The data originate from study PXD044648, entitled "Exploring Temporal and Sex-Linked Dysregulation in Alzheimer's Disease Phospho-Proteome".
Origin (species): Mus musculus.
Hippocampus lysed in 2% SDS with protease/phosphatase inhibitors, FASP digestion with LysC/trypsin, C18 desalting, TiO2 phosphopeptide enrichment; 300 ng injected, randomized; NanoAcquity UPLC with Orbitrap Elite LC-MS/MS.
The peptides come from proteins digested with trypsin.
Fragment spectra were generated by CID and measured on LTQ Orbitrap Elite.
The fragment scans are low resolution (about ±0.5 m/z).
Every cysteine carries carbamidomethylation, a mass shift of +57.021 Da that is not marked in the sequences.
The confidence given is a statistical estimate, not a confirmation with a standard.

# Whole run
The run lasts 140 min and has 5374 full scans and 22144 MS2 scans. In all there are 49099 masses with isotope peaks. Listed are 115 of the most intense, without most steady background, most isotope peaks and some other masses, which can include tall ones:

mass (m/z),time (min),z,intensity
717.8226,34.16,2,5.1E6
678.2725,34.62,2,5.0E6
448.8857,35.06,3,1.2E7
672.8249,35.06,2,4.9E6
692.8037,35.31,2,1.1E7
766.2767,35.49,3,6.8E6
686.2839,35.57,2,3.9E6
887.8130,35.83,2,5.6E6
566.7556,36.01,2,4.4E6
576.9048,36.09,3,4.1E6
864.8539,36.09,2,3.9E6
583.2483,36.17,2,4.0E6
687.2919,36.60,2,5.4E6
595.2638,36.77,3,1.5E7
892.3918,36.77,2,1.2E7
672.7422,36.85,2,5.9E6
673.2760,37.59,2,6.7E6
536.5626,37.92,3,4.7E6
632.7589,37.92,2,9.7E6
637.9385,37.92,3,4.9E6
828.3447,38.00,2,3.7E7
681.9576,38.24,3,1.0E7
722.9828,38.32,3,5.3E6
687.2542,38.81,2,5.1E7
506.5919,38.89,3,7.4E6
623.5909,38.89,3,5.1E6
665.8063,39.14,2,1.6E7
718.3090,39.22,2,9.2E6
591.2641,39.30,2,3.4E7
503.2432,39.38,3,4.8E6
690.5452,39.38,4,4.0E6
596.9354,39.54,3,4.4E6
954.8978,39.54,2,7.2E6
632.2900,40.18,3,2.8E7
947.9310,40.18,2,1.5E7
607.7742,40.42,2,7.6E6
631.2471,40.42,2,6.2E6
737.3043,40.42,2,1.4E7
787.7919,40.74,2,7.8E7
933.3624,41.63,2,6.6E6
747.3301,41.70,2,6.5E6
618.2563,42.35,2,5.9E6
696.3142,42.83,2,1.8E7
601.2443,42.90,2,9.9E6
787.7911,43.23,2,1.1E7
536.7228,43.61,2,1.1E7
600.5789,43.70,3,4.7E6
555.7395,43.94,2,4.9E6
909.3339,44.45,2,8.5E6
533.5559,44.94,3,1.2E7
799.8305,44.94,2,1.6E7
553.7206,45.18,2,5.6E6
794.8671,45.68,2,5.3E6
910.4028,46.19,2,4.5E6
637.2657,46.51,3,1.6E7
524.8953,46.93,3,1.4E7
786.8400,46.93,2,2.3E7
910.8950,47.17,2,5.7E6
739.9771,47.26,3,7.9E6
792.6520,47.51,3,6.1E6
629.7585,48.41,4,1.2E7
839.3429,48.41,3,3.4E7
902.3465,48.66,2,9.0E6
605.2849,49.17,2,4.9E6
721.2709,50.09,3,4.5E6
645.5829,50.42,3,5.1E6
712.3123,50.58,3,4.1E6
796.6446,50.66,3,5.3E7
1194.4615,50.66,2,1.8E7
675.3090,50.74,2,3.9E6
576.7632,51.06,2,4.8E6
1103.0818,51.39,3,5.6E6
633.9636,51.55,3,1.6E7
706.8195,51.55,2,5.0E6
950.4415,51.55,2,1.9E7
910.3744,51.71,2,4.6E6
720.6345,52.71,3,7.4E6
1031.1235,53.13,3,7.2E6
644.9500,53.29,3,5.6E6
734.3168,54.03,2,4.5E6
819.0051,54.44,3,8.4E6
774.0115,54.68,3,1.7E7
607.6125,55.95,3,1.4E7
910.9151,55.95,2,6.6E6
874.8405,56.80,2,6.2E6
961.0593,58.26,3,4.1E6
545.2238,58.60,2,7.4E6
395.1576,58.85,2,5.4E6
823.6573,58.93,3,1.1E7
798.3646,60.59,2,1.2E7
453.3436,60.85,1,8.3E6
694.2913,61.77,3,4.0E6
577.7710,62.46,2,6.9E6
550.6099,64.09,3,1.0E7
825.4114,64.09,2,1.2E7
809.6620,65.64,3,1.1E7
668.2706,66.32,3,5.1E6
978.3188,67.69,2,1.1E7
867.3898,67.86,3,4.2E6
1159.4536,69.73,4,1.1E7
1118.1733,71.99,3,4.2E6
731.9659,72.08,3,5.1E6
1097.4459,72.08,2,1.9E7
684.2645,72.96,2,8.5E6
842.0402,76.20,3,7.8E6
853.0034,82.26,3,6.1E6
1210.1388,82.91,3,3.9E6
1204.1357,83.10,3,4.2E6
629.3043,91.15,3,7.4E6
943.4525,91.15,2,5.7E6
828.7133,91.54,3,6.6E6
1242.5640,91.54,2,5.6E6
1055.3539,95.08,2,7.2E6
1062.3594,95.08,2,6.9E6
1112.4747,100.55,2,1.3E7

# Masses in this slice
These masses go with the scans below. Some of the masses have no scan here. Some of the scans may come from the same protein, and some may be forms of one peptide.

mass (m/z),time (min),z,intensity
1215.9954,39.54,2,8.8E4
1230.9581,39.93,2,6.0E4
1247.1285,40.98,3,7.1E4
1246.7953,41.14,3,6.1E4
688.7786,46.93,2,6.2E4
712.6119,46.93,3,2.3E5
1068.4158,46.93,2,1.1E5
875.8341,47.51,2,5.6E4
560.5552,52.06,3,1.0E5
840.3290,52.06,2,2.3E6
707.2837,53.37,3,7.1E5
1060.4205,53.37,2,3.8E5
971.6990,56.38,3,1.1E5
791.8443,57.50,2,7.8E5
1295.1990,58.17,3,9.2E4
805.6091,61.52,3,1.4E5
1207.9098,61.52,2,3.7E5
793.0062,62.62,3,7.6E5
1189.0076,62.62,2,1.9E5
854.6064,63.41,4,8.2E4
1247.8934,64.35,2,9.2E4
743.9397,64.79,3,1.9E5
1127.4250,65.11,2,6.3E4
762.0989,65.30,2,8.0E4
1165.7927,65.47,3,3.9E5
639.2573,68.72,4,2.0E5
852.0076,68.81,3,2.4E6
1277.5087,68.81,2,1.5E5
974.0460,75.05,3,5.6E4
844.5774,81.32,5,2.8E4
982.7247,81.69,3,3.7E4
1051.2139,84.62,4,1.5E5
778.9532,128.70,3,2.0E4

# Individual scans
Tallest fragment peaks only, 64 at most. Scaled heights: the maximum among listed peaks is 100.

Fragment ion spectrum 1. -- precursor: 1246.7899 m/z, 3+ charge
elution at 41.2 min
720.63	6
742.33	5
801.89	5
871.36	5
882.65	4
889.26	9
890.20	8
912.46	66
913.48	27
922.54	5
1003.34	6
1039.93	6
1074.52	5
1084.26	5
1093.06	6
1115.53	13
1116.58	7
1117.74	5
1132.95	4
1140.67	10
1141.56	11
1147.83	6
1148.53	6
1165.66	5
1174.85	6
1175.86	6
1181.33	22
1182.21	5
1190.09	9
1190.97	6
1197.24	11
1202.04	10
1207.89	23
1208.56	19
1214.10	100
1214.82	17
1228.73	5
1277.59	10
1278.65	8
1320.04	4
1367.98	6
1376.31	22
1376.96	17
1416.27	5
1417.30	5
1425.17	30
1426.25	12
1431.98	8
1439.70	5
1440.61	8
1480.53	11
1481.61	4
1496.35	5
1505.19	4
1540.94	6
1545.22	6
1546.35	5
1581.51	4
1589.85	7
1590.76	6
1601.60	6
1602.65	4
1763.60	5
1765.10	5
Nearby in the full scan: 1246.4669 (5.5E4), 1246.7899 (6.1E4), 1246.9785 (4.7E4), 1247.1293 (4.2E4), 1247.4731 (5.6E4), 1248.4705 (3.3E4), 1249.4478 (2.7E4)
Identified fragments: {"871.36": "b_8-H2O", "889.26": "b_8", "912.46": "y_25-H2O(3+)", "1115.53": "b_10", "1116.58": "b_10 13C", "1141.56": "y_22-H3PO4(2+) or y_10-NH3", "1181.33": "y_22-H2O(2+)", "1214.10": "precursor-H3PO4(3+)", "1277.59": "y_11-H2O", "1278.65": "y_11-H2O 13C", "1376.96": "y_25(2+)"}
Possible peptides:
- AETEEAEEPEEDGEDN[+0.9840]ASGSAS[+79.9663]KHS[+79.9663]PTEDDESAK (0.35)
- AETEEAEEPEEDGEDNASGSAS[+79.9663]KHS[+79.9663]PTEDDESAK via the M+1 peak (0.10)
- AETEEAEEPEEDGEDNASGSASKHS[+79.9663]PTEDDES[+79.9663]AK via the M+1 peak (0.10)
- AETEEAEEPEEDGEDNAS[+79.9663]GSASKHS[+79.9663]PTEDDESAK via the M+1 peak (0.10)
From: Microtubule-associated protein 1B (Map1b, P14873), if the peptide is right

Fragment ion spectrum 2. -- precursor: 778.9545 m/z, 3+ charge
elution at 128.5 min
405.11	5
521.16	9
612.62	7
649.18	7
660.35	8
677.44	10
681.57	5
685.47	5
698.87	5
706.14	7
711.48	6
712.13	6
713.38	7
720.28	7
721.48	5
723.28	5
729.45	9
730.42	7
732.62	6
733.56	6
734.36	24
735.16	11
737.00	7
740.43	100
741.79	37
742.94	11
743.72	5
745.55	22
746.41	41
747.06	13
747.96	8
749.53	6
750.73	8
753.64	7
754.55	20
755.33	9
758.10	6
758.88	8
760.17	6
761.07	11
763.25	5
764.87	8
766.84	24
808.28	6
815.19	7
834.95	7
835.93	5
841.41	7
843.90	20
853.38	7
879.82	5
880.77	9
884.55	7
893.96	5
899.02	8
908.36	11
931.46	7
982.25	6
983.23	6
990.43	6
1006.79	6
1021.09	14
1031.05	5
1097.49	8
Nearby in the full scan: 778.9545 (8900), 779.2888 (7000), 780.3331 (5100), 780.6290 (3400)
Identified fragments: {"405.11": "y_3", "521.16": "b_4", "649.18": "b_6", "677.44": "y_11(2+)", "698.87": "b_13-H3PO4(2+)", "706.14": "b_7", "740.43": "y_6", "741.79": "y_12(2+)", "746.41": "precursor-H3PO4(3+)", "841.41": "y_7", "843.90": "y_14(2+)", "853.38": "b_8", "982.25": "b_9"}
Possible peptides:
- FEDEGAGFEES[+79.9663]SETGDYEEK (0.60)
- FEDEGAGFEESS[+79.9663]ETGDYEEK (0.35)
From: Microtubule-associated protein 1B (Map1b, P14873)

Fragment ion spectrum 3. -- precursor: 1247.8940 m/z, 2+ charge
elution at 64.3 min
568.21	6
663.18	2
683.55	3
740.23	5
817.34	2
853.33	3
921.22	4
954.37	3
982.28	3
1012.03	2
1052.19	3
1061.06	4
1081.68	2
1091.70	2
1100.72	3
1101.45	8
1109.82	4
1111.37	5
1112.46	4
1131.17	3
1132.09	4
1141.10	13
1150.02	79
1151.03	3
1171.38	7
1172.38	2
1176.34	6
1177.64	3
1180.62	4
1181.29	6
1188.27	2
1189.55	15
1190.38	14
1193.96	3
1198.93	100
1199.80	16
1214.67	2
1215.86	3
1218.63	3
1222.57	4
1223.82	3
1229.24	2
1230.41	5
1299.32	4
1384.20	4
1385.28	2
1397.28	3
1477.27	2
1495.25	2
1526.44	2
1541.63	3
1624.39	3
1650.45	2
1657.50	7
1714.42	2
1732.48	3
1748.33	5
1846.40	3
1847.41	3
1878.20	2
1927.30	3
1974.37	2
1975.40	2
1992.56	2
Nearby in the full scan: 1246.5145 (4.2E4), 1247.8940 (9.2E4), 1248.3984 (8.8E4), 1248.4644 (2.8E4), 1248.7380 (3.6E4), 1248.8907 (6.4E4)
Identified fragments: {"568.21": "y_4", "740.23": "y_6", "853.33": "b_8", "921.22": "y_7", "954.37": "a_9", "982.28": "b_9", "1109.82": "y_18(2+)", "1111.37": "b_10", "1112.46": "b_10 13C", "1198.93": "precursor-H3PO4(2+)", "1384.20": "y_10", "1385.28": "y_10 13C", "1495.25": "y_11-H2O", "1624.39": "y_12-H2O", "1657.50": "b_14-H3PO4", "1714.42": "b_15-H3PO4", "1846.40": "y_14", "1847.41": "y_14 13C", "1992.56": "b_17-H3PO4"}
Possible peptides:
- FEDEGAGFEES[+79.9663]S[+79.9663]ET[+79.9663]GDYEEK (0.95)
From: Microtubule-associated protein 1B (Map1b, P14873)

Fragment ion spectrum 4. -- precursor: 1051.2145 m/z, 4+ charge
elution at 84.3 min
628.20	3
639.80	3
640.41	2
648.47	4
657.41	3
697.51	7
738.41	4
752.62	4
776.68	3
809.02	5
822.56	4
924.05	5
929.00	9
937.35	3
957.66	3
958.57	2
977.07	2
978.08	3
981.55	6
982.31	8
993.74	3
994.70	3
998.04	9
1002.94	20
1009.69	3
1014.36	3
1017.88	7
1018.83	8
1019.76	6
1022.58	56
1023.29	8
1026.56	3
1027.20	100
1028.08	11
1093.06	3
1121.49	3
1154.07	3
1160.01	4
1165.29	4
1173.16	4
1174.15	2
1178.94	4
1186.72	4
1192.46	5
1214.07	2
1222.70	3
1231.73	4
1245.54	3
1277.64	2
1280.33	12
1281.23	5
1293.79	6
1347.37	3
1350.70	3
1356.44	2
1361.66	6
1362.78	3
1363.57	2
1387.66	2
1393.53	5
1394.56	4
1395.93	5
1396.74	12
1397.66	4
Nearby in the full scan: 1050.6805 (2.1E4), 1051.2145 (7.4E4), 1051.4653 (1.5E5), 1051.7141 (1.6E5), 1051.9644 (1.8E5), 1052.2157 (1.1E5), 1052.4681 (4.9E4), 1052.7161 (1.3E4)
Identified fragments: {"628.20": "b_5", "640.41": "y_6-H3PO4", "738.41": "y_6", "1027.20": "precursor-H3PO4(4+)", "1093.06": "y_19(2+)", "1121.49": "y_20(2+)", "1280.33": "b_24(2+)", "1393.53": "y_12", "1394.56": "y_12 13C"}
Possible peptides:
- [-17.0265]-QS[+79.9663]PDHPTLGASVLHITENGPTEVDYSPSDIQDSSLS[+79.9663]HK (0.20)
- [-17.0265]-QS[+79.9663]PDHPTLGASVLHITENGPTEVDYSPSDIQDSS[+79.9663]LSHK (0.20)
- [-17.0265]-QS[+79.9663]PDHPTLGASVLHITENGPTEVDYSPSDIQDS[+79.9663]SLSHK (0.20)
- [-17.0265]-QS[+79.9663]PDHPTLGASVLHITENGPTEVDYS[+79.9663]PSDIQDSSLSHK (0.15)
From: Microtubule-associated protein 1B (Map1b, P14873), if the peptide is right

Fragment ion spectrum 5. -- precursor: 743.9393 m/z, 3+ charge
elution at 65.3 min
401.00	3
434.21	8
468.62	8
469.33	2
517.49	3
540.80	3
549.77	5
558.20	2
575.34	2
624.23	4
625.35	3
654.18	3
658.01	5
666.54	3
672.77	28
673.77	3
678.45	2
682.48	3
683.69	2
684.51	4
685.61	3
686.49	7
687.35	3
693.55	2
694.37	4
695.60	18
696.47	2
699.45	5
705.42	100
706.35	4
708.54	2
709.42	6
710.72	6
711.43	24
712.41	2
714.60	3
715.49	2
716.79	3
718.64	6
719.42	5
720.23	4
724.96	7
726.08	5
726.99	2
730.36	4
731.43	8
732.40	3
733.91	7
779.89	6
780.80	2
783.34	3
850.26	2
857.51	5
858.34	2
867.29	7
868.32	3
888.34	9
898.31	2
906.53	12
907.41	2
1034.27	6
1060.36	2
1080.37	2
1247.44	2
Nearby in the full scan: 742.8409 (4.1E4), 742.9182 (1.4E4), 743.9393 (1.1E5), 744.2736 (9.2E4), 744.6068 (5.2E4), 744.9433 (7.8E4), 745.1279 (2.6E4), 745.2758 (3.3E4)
Identified fragments: {"401.00": "b_3-H2O", "549.77": "b_9-H3PO4(2+)", "558.20": "y_4", "575.34": "y_5-H3PO4", "654.18": "b_5-H2O", "711.43": "precursor-H3PO4(3+)", "730.36": "b_12-H3PO4(2+)", "867.29": "y_7", "868.32": "y_7 13C", "888.34": "a_7", "906.53": "y_14(2+)", "1034.27": "y_8"}
Possible peptides:
- EECPRPM[+15.9949]S[+79.9663]IS[+79.9663]PPDFS[+79.9663]PK (0.95)
From: Microtubule-associated protein 1B (Map1b, P14873)

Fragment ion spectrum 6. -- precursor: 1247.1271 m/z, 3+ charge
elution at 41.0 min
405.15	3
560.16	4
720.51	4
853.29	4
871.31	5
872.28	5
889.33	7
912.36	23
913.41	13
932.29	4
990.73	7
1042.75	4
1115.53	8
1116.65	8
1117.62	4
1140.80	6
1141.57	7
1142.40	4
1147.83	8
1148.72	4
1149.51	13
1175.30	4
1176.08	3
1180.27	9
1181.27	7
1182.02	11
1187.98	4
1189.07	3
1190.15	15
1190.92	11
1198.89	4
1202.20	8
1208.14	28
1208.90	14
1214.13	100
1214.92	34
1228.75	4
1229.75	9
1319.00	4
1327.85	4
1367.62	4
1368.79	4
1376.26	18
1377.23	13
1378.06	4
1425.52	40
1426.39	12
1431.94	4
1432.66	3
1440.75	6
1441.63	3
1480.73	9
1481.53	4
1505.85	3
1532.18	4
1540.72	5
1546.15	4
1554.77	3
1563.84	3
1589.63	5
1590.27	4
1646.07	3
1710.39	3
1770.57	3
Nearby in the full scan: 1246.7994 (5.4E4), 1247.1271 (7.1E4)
Identified fragments: {"560.16": "b_5", "871.31": "b_8-H2O", "889.33": "b_8", "912.36": "y_25-H2O(3+) or y_25-NH3(3+)", "1115.53": "b_10", "1180.27": "y_32(3+)", "1190.15": "y_22(2+)", "1214.13": "precursor-H3PO4(3+)", "1376.26": "y_26-H3PO4(2+) or y_25(2+)", "1440.75": "y_27-H3PO4(2+)", "1480.73": "y_27-H2O(2+)", "1540.72": "y_29-H3PO4(2+)", "1546.15": "b_29-H3PO4(2+)", "1589.63": "y_29(2+)"}
Possible peptides:
- AETEEAEEPEEDGEDNASGSAS[+79.9663]KHS[+79.9663]PTEDDESAK via the M+2 peak (0.20)
- AETEEAEEPEEDGEDN[+0.9840]ASGSASKHSPT[+79.9663]EDDES[+79.9663]AK via the M+1 peak (0.20)
- AETEEAEEPEEDGEDNAS[+79.9663]GSASKHS[+79.9663]PTEDDESAK via the M+2 peak (0.10)
- AETEEAEEPEEDGEDNASGS[+79.9663]ASKHS[+79.9663]PTEDDESAK via the M+2 peak (0.10)
From: Microtubule-associated protein 1B (Map1b, P14873), if the peptide is right

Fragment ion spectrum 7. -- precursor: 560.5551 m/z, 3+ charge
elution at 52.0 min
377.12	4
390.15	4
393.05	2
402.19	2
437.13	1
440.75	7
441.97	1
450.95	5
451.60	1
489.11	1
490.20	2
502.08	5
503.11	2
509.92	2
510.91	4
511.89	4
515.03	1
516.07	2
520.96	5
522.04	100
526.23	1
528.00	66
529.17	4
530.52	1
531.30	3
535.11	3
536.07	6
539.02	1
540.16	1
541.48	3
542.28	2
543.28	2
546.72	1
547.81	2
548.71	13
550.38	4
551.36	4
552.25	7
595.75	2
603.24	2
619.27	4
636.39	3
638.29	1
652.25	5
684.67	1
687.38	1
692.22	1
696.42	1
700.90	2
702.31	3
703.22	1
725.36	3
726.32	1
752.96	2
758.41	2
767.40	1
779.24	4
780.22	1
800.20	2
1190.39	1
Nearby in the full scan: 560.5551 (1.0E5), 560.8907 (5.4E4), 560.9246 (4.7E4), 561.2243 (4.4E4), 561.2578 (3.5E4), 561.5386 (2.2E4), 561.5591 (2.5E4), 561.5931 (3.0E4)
Identified fragments: {"377.12": "y_3", "440.75": "y_7(2+)", "490.20": "y_4", "522.04": "y_8(2+) or b_9-H2O(2+)", "528.00": "precursor-H3PO4(3+)", "531.30": "b_9(2+)", "595.75": "b_10(2+)", "619.27": "y_5", "652.25": "b_11(2+)", "702.31": "b_7-H3PO4", "703.22": "b_7-H3PO4 13C", "779.24": "y_6", "780.22": "y_6 13C", "800.20": "b_7"}
Possible peptides:
- T[+79.9663]PEDGGYTCEITEK (0.98)
From: Microtubule-associated protein 1B (Map1b, P14873)

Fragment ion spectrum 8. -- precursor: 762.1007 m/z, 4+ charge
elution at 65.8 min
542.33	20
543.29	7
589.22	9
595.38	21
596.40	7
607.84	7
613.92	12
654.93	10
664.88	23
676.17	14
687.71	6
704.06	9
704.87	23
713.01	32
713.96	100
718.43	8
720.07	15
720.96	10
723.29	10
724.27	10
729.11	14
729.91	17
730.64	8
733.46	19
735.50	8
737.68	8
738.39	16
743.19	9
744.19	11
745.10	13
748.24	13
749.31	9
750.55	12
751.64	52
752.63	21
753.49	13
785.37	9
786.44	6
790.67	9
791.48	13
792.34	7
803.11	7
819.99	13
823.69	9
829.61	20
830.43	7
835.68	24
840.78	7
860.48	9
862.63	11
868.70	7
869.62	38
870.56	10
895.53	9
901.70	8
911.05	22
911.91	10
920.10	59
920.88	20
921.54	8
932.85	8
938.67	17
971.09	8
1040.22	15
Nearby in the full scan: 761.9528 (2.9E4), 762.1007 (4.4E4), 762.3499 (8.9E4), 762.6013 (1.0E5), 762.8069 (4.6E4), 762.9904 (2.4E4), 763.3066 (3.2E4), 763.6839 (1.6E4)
Identified fragments: {"542.33": "b_5", "543.29": "b_5 13C", "589.22": "y_5", "676.17": "y_6", "840.78": "y_15(2+)", "869.62": "y_16(2+)", "920.10": "y_17(2+)", "1040.22": "b_20(2+)"}
Possible peptides:
- TLEVVS[+79.9663]PSQSVTGSAGHTPYYQSPTDEK (0.70)
- TLEVVSPS[+79.9663]QSVTGSAGHTPYYQSPTDEK (0.10)
- TLEVVSPSQS[+79.9663]VTGSAGHTPYYQSPTDEK (0.05)
From: Microtubule-associated protein 1B (Map1b, P14873)

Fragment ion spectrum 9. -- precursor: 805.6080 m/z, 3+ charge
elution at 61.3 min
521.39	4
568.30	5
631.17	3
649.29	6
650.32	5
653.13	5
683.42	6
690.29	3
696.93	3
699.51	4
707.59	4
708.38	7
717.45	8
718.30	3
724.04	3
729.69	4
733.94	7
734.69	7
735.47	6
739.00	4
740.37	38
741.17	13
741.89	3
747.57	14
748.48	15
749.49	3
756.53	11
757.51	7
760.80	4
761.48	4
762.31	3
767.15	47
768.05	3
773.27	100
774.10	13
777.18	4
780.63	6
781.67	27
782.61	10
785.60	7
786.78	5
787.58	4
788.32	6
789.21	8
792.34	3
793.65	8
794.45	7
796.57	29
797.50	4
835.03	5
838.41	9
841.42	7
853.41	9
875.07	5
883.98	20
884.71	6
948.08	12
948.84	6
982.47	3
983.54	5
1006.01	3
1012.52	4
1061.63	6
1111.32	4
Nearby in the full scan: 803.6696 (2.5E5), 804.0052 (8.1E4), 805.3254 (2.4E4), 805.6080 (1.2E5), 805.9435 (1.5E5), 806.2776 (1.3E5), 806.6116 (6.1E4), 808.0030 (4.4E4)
Compared with scan 3, this peptide measures about 79.97 Da lighter. Shared peaks include scan 3's b_8, b_9, y_4 and y_6. Shifted by that mass: scan 3's y_7 to 841.42.
Identified fragments: {"521.39": "b_4", "568.30": "y_4", "649.29": "b_6", "683.42": "y_5", "740.37": "y_6", "741.17": "y_6 13C", "773.27": "precursor-H3PO4(3+)", "781.67": "y_12(2+)", "838.41": "b_14(2+)", "841.42": "y_7", "853.41": "b_8", "883.98": "y_14(2+)", "948.08": "y_16(2+)", "982.47": "b_9"}
Possible peptides:
- FEDEGAGFEES[+79.9663]S[+79.9663]ETGDYEEK (0.95)
From: Microtubule-associated protein 1B (Map1b, P14873)

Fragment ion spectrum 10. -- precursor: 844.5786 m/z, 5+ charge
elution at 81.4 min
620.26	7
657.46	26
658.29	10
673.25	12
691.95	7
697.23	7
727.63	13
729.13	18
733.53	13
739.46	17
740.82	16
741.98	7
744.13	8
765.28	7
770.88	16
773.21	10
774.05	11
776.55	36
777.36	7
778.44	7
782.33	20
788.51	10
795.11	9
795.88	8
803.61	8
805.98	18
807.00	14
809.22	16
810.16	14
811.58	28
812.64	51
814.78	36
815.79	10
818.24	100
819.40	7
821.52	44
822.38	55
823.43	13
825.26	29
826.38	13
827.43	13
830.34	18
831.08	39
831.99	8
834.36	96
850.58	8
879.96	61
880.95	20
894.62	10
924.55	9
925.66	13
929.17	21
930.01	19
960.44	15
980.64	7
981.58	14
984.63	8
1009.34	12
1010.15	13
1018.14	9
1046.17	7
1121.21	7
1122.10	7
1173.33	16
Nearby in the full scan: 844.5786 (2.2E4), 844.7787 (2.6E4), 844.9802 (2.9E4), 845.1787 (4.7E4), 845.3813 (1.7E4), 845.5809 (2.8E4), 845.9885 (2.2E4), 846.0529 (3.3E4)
Identified fragments: {"691.95": "y_13-H3PO4(2+)", "822.38": "y_14(2+)", "831.08": "y_15-H3PO4(2+)", "879.96": "y_15(2+)", "1018.14": "b_19(2+)"}
Possible peptides:
- QS[+79.9663]PDHPTLGASVLHITENGPTEVDYS[+79.9663]PSDIQDSSLSHK (0.35)
- QS[+79.9663]PDHPTLGASVLHITENGPTEVDYSPS[+79.9663]DIQDSSLSHK (0.10)
- QS[+79.9663]PDHPTLGASVLHITENGPTEVDYSPSDIQDSSLS[+79.9663]HK (0.05)
- QS[+79.9663]PDHPTLGASVLHITENGPTEVDYSPSDIQDSS[+79.9663]LSHK (0.05)
From: Microtubule-associated protein 1B (Map1b, P14873), if the peptide is right

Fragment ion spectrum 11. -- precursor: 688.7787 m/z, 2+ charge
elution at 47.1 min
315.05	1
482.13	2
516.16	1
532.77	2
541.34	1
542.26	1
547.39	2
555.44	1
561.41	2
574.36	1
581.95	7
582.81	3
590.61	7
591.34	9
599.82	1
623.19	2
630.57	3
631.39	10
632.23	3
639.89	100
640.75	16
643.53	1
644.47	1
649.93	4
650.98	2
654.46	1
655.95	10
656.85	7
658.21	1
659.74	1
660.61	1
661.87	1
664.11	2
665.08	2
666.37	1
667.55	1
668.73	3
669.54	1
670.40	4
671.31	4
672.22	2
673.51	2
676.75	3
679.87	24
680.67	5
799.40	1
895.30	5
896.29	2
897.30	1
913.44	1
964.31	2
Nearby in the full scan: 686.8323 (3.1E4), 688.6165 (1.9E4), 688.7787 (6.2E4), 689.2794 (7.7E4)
Identified fragments: {"532.77": "y_9-H3PO4(2+)", "581.95": "y_9(2+)", "631.39": "y_10(2+)", "639.89": "precursor-H3PO4(2+)", "679.87": "precursor-H2O(2+)", "895.30": "b_7", "896.29": "b_7 13C"}
Possible peptides:
- DVS[+79.9663]DERLS[+79.9663]PAK (0.99)
From: Microtubule-associated protein 1B (Map1b, P14873)

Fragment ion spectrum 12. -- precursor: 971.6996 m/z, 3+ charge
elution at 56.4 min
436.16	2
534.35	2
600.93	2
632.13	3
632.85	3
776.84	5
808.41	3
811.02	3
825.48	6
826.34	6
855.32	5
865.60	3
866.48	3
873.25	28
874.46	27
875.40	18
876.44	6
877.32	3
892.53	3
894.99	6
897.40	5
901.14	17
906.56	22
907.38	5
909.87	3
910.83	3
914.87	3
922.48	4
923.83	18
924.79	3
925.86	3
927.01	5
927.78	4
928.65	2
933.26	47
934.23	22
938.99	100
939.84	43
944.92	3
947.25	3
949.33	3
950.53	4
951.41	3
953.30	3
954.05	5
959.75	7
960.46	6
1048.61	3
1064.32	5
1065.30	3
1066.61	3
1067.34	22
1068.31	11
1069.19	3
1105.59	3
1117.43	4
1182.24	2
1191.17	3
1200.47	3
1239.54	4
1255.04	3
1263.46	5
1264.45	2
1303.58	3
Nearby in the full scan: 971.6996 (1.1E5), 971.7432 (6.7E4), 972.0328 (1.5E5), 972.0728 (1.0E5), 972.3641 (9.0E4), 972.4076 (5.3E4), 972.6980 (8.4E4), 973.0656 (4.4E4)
Identified fragments: {"855.32": "y_7", "897.40": "b_8-H3PO4", "910.83": "y_16-H3PO4(2+)", "923.83": "b_15(2+)", "933.26": "y_23(3+)", "938.99": "precursor-H3PO4(3+)", "959.75": "y_16(2+)", "1067.34": "y_9", "1068.31": "y_9 13C", "1263.46": "y_11", "1264.45": "y_11 13C"}
Possible peptides:
- DENERAS[+79.9663]LS[+79.9663]PM[+15.9949]DEPVPDSES[+79.9663]PVEK (0.60)
- DENERAS[+79.9663]LS[+79.9663]PM[+15.9949]DEPVPDS[+79.9663]ESPVEK (0.10)
From: Microtubule-associated protein 1B (Map1b, P14873), if the peptide is right

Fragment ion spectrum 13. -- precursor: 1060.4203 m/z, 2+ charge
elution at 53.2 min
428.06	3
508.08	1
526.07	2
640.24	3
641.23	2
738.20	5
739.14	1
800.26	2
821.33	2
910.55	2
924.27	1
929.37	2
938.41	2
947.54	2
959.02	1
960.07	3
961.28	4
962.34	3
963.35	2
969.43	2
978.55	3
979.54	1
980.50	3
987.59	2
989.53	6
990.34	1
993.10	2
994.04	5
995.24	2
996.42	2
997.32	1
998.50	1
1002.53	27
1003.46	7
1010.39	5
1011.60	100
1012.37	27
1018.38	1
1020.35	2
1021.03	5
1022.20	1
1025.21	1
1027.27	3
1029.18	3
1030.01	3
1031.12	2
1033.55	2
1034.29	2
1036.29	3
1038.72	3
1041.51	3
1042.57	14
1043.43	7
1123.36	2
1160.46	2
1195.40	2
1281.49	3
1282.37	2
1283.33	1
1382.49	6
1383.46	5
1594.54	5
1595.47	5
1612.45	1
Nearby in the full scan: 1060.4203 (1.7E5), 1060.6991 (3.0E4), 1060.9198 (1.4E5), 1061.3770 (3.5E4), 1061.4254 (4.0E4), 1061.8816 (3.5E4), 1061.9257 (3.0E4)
Identified fragments: {"428.06": "b_4-H3PO4", "640.24": "b_6-H3PO4", "738.20": "b_6", "739.14": "b_6 13C", "910.55": "y_15-H3PO4(2+)", "938.41": "b_16-H3PO4(2+)", "1011.60": "precursor-H3PO4(2+)", "1123.36": "y_8", "1281.49": "y_10", "1282.37": "y_10 13C", "1382.49": "y_11", "1383.46": "y_11 13C"}
Possible peptides:
- TTRS[+79.9663]PDTSAYCYETMEK (0.90)
From: Microtubule-associated protein 1B (Map1b, P14873)

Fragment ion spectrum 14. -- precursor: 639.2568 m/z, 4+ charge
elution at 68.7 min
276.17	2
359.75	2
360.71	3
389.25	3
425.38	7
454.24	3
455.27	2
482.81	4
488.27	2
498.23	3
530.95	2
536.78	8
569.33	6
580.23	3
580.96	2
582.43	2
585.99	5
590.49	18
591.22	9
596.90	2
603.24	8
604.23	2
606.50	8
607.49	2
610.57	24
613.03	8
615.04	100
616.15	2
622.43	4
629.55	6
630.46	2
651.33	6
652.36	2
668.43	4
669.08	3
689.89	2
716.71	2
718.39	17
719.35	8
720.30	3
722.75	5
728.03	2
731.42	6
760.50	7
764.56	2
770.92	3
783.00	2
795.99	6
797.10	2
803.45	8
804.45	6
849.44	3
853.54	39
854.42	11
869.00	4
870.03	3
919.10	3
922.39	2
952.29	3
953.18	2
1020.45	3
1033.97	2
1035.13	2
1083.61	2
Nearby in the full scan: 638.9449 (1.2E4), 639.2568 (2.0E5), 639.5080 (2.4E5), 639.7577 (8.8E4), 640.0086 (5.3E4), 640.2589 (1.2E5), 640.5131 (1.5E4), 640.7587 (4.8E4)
Identified fragments: {"276.17": "y_2", "360.71": "b_6-H3PO4(2+)", "454.24": "b_4-H3PO4", "488.27": "y_4", "536.78": "b_14-H3PO4(3+)", "582.43": "b_10-H3PO4(2+)", "603.24": "y_5", "604.23": "y_5 13C", "613.03": "b_15(3+)", "615.04": "precursor-H3PO4(4+)", "651.33": "b_5", "652.36": "b_5 13C", "718.39": "y_6", "719.35": "y_6 13C", "731.42": "b_12(2+)", "795.99": "b_13(2+)", "803.45": "b_20(3+)", "849.44": "y_7", "853.54": "b_14(2+)", "869.00": "y_15(2+)", "1033.97": "b_17(2+)"}
Possible peptides:
- RES[+79.9663]VVS[+79.9663]GDDRAEEDMDDVLEK (0.99)
From: Microtubule-associated protein 1B (Map1b, P14873)

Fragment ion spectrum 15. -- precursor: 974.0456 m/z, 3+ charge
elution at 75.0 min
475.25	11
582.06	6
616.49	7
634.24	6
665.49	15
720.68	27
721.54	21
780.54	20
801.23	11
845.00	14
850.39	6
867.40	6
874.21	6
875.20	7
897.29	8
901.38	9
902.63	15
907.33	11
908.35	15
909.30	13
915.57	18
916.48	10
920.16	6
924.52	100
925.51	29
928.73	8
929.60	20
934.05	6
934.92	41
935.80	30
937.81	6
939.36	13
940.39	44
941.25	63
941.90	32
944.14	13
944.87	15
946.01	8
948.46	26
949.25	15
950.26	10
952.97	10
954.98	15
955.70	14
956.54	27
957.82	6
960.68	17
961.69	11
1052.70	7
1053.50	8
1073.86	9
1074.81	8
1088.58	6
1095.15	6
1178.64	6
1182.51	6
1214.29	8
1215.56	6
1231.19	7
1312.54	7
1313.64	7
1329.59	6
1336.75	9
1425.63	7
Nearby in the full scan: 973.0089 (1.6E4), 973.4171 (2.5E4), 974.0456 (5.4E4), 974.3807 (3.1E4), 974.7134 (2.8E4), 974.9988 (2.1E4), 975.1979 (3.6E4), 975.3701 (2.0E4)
Identified fragments: {"475.25": "y_4", "582.06": "y_10(2+)", "665.49": "y_11(2+)", "780.54": "y_13(2+)", "845.00": "y_14(2+)", "850.39": "y_7", "874.21": "b_7", "941.25": "precursor-H3PO4(3+)", "1073.86": "y_18(2+)", "1312.54": "y_11-NH3", "1313.64": "y_11-NH3 13C", "1329.59": "y_11", "1336.75": "b_22(2+)"}
Possible peptides:
- DVM[+15.9949]S[+79.9663]DETNNEETES[+79.9663]PSQEFVNITK via the M+1 peak (0.65)
- DVM[+15.9949]SDET[+79.9663]NNEETES[+79.9663]PSQEFVNITK via the M+1 peak (0.10)
- DVM[+15.9949]S[+79.9663]DETNNEETESPS[+79.9663]QEFVNITK via the M+1 peak (0.10)
From: Microtubule-associated protein 1B (Map1b, P14873)

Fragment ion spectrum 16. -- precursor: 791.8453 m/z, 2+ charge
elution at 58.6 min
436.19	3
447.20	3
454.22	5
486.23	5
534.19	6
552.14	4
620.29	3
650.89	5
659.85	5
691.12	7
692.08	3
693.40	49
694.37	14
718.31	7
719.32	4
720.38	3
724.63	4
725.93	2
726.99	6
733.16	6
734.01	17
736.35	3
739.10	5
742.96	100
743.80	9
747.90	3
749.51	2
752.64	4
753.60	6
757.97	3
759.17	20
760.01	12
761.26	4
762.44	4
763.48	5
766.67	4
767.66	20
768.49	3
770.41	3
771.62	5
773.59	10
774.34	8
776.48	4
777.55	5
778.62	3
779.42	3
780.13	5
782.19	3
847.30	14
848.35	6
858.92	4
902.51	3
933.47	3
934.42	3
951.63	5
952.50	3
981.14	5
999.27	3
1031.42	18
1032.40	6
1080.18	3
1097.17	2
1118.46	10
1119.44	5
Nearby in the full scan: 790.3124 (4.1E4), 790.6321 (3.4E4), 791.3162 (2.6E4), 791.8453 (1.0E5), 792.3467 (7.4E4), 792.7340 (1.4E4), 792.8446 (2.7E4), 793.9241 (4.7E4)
Identified fragments: {"447.20": "b_4-H2O", "454.22": "b_5-H3PO4", "486.23": "y_4", "534.19": "b_5-H2O", "552.14": "b_5", "718.31": "b_7-H2O", "719.32": "b_7-H2O 13C", "736.35": "b_7", "742.96": "precursor-H3PO4(2+)", "749.51": "y_7-H3PO4", "847.30": "y_7", "848.35": "y_7 13C", "933.47": "y_9-H3PO4", "999.27": "b_10-H3PO4", "1031.42": "y_9", "1032.40": "y_9 13C", "1118.46": "y_10", "1119.44": "y_10 13C"}
Possible peptides:
- S[+79.9663]PSLSPSPPS[+79.9663]PIEK (0.65)
- SPS[+79.9663]LSPSPPS[+79.9663]PIEK (0.20)
From: Microtubule-associated protein 1B (Map1b, P14873)

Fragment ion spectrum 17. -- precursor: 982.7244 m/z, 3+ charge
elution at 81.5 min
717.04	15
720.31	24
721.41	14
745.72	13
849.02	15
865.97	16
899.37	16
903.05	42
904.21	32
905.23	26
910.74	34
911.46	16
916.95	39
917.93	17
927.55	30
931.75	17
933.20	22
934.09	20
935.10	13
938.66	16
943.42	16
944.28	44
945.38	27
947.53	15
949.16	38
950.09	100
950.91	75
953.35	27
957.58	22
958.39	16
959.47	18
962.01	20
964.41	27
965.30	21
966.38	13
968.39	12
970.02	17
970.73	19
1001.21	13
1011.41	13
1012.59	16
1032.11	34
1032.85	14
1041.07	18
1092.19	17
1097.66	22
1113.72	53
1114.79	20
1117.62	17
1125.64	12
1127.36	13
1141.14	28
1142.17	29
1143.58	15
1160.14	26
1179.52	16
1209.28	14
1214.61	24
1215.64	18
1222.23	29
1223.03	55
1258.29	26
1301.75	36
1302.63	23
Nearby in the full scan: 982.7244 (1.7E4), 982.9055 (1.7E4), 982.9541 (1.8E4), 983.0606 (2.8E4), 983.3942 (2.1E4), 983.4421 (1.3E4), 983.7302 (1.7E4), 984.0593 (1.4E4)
Identified fragments: {"745.72": "y_12(2+)", "903.05": "y_15(2+)", "910.74": "y_23(3+)", "950.09": "precursor-H3PO4(3+)", "1041.07": "y_17(2+)", "1141.14": "y_19(2+)", "1214.61": "y_20(2+)", "1258.29": "y_21(2+)", "1301.75": "y_22(2+)"}
Possible peptides:
- SEQSSM[+15.9949]SIEFGQES[+79.9663]PEHSFAMDFSR (0.65)
- SEQSSM[+15.9949]SIEFGQESPEHSFAMDFS[+79.9663]R (0.10)
- SEQSSM[+15.9949]SIEFGQESPEHS[+79.9663]FAMDFSR (0.10)
From: a variant or close relative of Microtubule-associated protein 1B (Map1b, P14873)

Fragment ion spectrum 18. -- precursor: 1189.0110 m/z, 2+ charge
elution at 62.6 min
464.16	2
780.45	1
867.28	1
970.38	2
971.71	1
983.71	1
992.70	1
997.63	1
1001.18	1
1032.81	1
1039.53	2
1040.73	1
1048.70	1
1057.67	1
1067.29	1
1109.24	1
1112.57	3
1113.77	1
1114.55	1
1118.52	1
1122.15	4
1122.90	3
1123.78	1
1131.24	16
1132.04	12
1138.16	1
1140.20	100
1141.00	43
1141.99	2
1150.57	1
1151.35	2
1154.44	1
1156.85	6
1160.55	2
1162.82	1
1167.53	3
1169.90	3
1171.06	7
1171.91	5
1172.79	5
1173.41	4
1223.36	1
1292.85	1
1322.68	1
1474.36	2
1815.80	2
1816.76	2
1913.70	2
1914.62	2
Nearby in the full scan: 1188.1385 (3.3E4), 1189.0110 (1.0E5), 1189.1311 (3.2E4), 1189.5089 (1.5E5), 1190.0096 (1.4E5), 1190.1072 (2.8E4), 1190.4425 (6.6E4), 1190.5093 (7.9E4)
Identified fragments: {"1039.53": "b_9-H3PO4", "1112.57": "y_10", "1140.20": "precursor-H3PO4(2+)", "1167.53": "b_10-H3PO4", "1815.80": "b_17-H3PO4", "1816.76": "b_17-H3PO4 13C", "1913.70": "b_17", "1914.62": "b_17 13C"}
Possible peptides:
- IAELEEERS[+79.9663]QGSTSNSDWMK (0.90)
From: Microtubule-associated protein 1B (Map1b, P14873)

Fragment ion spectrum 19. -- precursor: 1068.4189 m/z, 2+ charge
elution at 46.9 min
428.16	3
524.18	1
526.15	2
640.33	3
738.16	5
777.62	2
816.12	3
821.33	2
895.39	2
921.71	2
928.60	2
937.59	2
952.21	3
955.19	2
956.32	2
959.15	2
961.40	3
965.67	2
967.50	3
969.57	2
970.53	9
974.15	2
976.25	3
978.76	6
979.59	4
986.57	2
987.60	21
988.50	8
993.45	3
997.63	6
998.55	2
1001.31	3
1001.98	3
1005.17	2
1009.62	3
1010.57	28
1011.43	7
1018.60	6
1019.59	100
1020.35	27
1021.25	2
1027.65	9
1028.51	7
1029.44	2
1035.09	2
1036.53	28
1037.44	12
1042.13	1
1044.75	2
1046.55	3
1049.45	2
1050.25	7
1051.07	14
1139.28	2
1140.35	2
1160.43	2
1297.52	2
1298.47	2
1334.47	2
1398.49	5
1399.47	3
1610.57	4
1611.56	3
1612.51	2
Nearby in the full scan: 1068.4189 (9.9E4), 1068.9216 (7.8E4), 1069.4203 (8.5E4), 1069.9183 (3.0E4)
Identified fragments: {"428.16": "b_4-H3PO4", "524.18": "y_4", "526.15": "b_4", "640.33": "b_6-H3PO4", "738.16": "b_6", "816.12": "y_6", "821.33": "b_7-H2O", "967.50": "y_15(2+)", "976.25": "y_7", "1019.59": "precursor-H3PO4(2+)", "1160.43": "b_10", "1398.49": "y_11", "1399.47": "y_11 13C", "1610.57": "y_13", "1611.56": "y_13 13C"}
Possible peptides:
- TTRS[+79.9663]PDTSAYCYETM[+15.9949]EK (0.90)
- TT[+79.9663]RSPDTSAYCYETM[+15.9949]EK (0.05)
From: Microtubule-associated protein 1B (Map1b, P14873)

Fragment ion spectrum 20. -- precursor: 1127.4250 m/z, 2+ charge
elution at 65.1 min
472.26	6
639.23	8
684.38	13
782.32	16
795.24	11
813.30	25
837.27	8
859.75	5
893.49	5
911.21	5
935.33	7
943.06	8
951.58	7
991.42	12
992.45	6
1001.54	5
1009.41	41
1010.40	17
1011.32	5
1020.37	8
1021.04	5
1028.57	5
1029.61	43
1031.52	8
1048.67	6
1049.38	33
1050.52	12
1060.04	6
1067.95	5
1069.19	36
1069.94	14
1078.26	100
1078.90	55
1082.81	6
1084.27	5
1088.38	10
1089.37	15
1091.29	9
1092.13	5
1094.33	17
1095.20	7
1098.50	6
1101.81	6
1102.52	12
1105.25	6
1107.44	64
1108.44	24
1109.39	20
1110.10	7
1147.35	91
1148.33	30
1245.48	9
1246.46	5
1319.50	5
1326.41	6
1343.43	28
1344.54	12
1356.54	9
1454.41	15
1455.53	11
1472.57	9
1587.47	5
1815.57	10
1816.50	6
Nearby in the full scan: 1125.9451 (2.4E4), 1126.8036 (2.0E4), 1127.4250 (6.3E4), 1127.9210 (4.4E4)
Identified fragments: {"472.26": "y_4", "639.23": "y_5", "684.38": "b_7-H3PO4", "782.32": "b_7", "813.30": "b_8-H3PO4", "837.27": "y_7-H3PO4", "911.21": "b_8", "935.33": "y_7", "943.06": "y_16-H3PO4(2+)", "1009.41": "b_10-H3PO4", "1010.40": "b_10-H3PO4 13C", "1048.67": "y_17(2+)", "1049.38": "y_9-H3PO4", "1050.52": "y_9-H3PO4 13C", "1078.26": "precursor-H3PO4(2+)", "1089.37": "b_10-H2O", "1107.44": "b_10", "1108.44": "b_10 13C", "1147.35": "y_9", "1148.33": "y_9 13C", "1245.48": "y_11-H3PO4", "1319.50": "b_12", "1326.41": "y_11-NH3", "1343.43": "y_11", "1344.54": "y_11 13C", "1472.57": "y_12", "1815.57": "y_15", "1816.50": "y_15 13C"}
Possible peptides:
- ASLS[+79.9663]PMDEPVPDS[+79.9663]ES[+79.9663]PVEK (0.90)
- AS[+79.9663]LSPMDEPVPDS[+79.9663]ES[+79.9663]PVEK (0.10)
From: Microtubule-associated protein 1B (Map1b, P14873)

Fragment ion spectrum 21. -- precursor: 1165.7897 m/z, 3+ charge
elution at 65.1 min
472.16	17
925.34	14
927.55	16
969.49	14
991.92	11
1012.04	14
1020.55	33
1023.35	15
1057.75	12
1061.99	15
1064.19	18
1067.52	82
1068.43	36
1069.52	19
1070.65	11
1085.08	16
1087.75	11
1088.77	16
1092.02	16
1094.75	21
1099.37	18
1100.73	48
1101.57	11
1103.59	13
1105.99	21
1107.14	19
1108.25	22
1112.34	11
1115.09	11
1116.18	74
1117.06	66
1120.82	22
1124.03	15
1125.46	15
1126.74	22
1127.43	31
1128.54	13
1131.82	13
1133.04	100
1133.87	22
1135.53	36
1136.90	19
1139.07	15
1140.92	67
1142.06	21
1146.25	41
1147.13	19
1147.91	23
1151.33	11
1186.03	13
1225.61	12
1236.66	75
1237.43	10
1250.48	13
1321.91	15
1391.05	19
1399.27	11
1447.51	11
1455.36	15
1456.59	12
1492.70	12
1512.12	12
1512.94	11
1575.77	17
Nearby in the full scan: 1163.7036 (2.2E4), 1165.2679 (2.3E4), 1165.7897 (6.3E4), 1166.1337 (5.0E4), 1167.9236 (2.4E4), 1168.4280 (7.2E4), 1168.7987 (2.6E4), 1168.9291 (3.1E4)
Identified fragments: {"472.16": "y_4", "925.34": "b_10-H3PO4", "927.55": "y_15(2+)", "991.92": "y_16(2+)", "1020.55": "y_17(2+)", "1023.35": "b_10", "1085.08": "y_18(2+)", "1127.43": "b_12-H3PO4", "1128.54": "b_12-H3PO4 13C", "1133.04": "precursor-H3PO4(3+)", "1135.53": "y_19(2+)", "1186.03": "y_20(2+)", "1225.61": "b_12", "1236.66": "y_21(2+)", "1250.48": "y_10", "1321.91": "y_23(2+)", "1391.05": "b_25(2+)", "1447.51": "b_26(2+)", "1455.36": "b_14", "1575.77": "y_27(2+)"}
Possible peptides:
- GSAES[+79.9663]PDEGITTTEGEGECEQT[+79.9663]PEELEPVEK via the M+1 peak (0.75)
- GS[+79.9663]AESPDEGITTTEGEGECEQT[+79.9663]PEELEPVEK via the M+1 peak (0.15)
From: Microtubule-associated protein 1B (Map1b, P14873)

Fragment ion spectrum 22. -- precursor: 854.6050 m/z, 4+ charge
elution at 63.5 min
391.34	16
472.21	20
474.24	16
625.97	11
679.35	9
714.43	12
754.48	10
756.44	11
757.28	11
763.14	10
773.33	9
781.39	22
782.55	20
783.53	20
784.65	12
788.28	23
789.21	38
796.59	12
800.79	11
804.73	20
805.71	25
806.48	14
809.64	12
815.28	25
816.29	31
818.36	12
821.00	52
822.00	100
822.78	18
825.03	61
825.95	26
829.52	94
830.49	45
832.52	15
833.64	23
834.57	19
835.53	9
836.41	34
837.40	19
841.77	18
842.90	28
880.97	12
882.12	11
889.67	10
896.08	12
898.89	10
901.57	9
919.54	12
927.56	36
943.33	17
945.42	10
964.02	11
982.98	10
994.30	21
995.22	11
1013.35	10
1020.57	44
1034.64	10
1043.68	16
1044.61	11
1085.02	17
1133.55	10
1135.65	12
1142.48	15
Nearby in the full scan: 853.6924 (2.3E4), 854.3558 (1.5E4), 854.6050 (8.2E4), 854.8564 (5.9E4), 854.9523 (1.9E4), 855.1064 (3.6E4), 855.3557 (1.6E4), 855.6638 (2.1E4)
Identified fragments: {"472.21": "y_4", "714.43": "y_6", "754.48": "y_12(2+)", "773.33": "b_8", "781.39": "b_16(2+)", "829.52": "precursor-H3PO4(4+)", "927.56": "y_15(2+)", "943.33": "b_10", "1020.57": "y_17(2+)", "1085.02": "y_18(2+)", "1135.65": "y_19(2+)"}
Possible peptides:
- GSAESPDEGITTTEGEGECEQT[+79.9663]PEELEPVEK via the M+1 peak (0.85)
From: Microtubule-associated protein 1B (Map1b, P14873)

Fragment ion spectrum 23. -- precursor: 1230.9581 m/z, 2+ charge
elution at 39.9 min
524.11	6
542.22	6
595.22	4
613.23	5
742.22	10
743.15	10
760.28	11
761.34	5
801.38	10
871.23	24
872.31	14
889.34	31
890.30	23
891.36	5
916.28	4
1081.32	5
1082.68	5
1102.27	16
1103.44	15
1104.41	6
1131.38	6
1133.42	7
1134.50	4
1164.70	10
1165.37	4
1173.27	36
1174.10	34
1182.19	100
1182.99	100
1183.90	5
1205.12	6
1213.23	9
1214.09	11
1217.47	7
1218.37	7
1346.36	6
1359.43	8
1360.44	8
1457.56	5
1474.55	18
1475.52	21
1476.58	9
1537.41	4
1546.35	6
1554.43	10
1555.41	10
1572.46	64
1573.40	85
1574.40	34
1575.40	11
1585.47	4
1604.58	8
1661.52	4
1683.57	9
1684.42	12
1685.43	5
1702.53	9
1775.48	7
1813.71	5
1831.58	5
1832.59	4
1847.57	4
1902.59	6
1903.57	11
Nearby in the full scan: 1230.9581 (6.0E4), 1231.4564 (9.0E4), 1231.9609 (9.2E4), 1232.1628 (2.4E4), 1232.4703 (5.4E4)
Identified fragments: {"542.22": "b_5-H2O", "613.23": "b_6-H2O", "742.22": "b_7-H2O", "760.28": "b_7", "761.34": "b_7 13C", "801.38": "y_8", "871.23": "b_8-H2O", "872.31": "b_8-H2O 13C", "889.34": "b_8", "916.28": "y_9", "1102.27": "y_11", "1182.19": "precursor-H3PO4(2+)", "1217.47": "y_12", "1346.36": "y_13", "1359.43": "b_12", "1360.44": "b_12 13C", "1457.56": "y_14-H2O", "1474.55": "y_15-H3PO4", "1475.52": "y_14", "1476.58": "y_14 13C", "1572.46": "y_15", "1683.57": "y_16-H2O", "1813.71": "y_17-NH3"}
Possible peptides:
- AETEEAEEPEEDGEDNAS[+79.9663]GSASK (0.45)
- AETEEAEEPEEDGEDNASGSAS[+79.9663]K (0.20)
- AETEEAEEPEEDGEDNASGS[+79.9663]ASK (0.20)
From: Microtubule-associated protein 1B (Map1b, P14873)

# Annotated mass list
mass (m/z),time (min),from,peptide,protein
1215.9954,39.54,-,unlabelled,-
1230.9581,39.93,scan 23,AETEEAEEPEEDGEDNAS[+79.9663]GSASK (site uncertain),Map1b
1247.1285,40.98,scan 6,AETEEAEEPEEDGEDNASGSAS[+79.9663]KHS[+79.9663]PTEDDESAK via the M+2 peak (only a guess),"Map1b, if the peptide is right"
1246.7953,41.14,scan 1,AETEEAEEPEEDGEDN[+0.9840]ASGSAS[+79.9663]KHS[+79.9663]PTEDDESAK (only a guess),"Map1b, if the peptide is right"
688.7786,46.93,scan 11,DVS[+79.9663]DERLS[+79.9663]PAK,Map1b
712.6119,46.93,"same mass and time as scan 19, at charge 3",TTRS[+79.9663]PDTSAYCYETM[+15.9949]EK (site uncertain),Map1b
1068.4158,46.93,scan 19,TTRS[+79.9663]PDTSAYCYETM[+15.9949]EK (site uncertain),Map1b
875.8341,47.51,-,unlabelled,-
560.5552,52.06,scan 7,T[+79.9663]PEDGGYTCEITEK,Map1b
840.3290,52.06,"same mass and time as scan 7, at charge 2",T[+79.9663]PEDGGYTCEITEK,Map1b
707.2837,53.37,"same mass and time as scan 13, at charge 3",TTRS[+79.9663]PDTSAYCYETMEK,Map1b
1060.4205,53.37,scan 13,TTRS[+79.9663]PDTSAYCYETMEK,Map1b
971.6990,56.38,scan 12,DENERAS[+79.9663]LS[+79.9663]PM[+15.9949]DEPVPDSES[+79.9663]PVEK (uncertain),"Map1b, if the peptide is right"
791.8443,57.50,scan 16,S[+79.9663]PSLSPSPPS[+79.9663]PIEK (site uncertain),Map1b
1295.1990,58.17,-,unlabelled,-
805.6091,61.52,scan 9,FEDEGAGFEES[+79.9663]S[+79.9663]ETGDYEEK,Map1b
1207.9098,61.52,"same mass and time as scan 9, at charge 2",FEDEGAGFEES[+79.9663]S[+79.9663]ETGDYEEK,Map1b
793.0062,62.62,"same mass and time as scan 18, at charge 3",IAELEEERS[+79.9663]QGSTSNSDWMK,Map1b
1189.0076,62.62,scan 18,IAELEEERS[+79.9663]QGSTSNSDWMK,Map1b
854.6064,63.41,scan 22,GSAESPDEGITTTEGEGECEQT[+79.9663]PEELEPVEK via the M+1 peak,Map1b
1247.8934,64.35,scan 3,FEDEGAGFEES[+79.9663]S[+79.9663]ET[+79.9663]GDYEEK,Map1b
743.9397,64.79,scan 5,EECPRPM[+15.9949]S[+79.9663]IS[+79.9663]PPDFS[+79.9663]PK,Map1b
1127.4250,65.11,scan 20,ASLS[+79.9663]PMDEPVPDS[+79.9663]ES[+79.9663]PVEK (site uncertain),Map1b
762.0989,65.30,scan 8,TLEVVS[+79.9663]PSQSVTGSAGHTPYYQSPTDEK (site uncertain),Map1b
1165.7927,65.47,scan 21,GSAES[+79.9663]PDEGITTTEGEGECEQT[+79.9663]PEELEPVEK via the M+1 peak (site uncertain),Map1b
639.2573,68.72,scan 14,RES[+79.9663]VVS[+79.9663]GDDRAEEDMDDVLEK,Map1b
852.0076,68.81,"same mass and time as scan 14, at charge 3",RES[+79.9663]VVS[+79.9663]GDDRAEEDMDDVLEK,Map1b
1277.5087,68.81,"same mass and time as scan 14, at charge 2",RES[+79.9663]VVS[+79.9663]GDDRAEEDMDDVLEK,Map1b
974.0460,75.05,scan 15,DVM[+15.9949]S[+79.9663]DETNNEETES[+79.9663]PSQEFVNITK via the M+1 peak (site uncertain),Map1b
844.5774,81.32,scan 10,QS[+79.9663]PDHPTLGASVLHITENGPTEVDYS[+79.9663]PSDIQDSSLSHK (only a guess),"Map1b, if the peptide is right"
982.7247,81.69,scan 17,SEQSSM[+15.9949]SIEFGQES[+79.9663]PEHSFAMDFSR (site uncertain),a variant or close relative of Map1b
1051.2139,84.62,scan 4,[-17.0265]-QS[+79.9663]PDHPTLGASVLHITENGPTEVDYSPSDIQDSSLS[+79.9663]HK (only a guess),"Map1b, if the peptide is right"
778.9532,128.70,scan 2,FEDEGAGFEES[+79.9663]SETGDYEEK (site uncertain),Map1b

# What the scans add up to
- Scans 2, 3, 5, 7, 8, 9, 11, 13, 14, 15, 16, 17, 18, 19, 20, 21, 22 and 23: 14 peptides of Microtubule-associated protein 1B (Map1b, P14873) or of its close relatives. Scans 1, 4, 6, 10 and 12 may belong here too.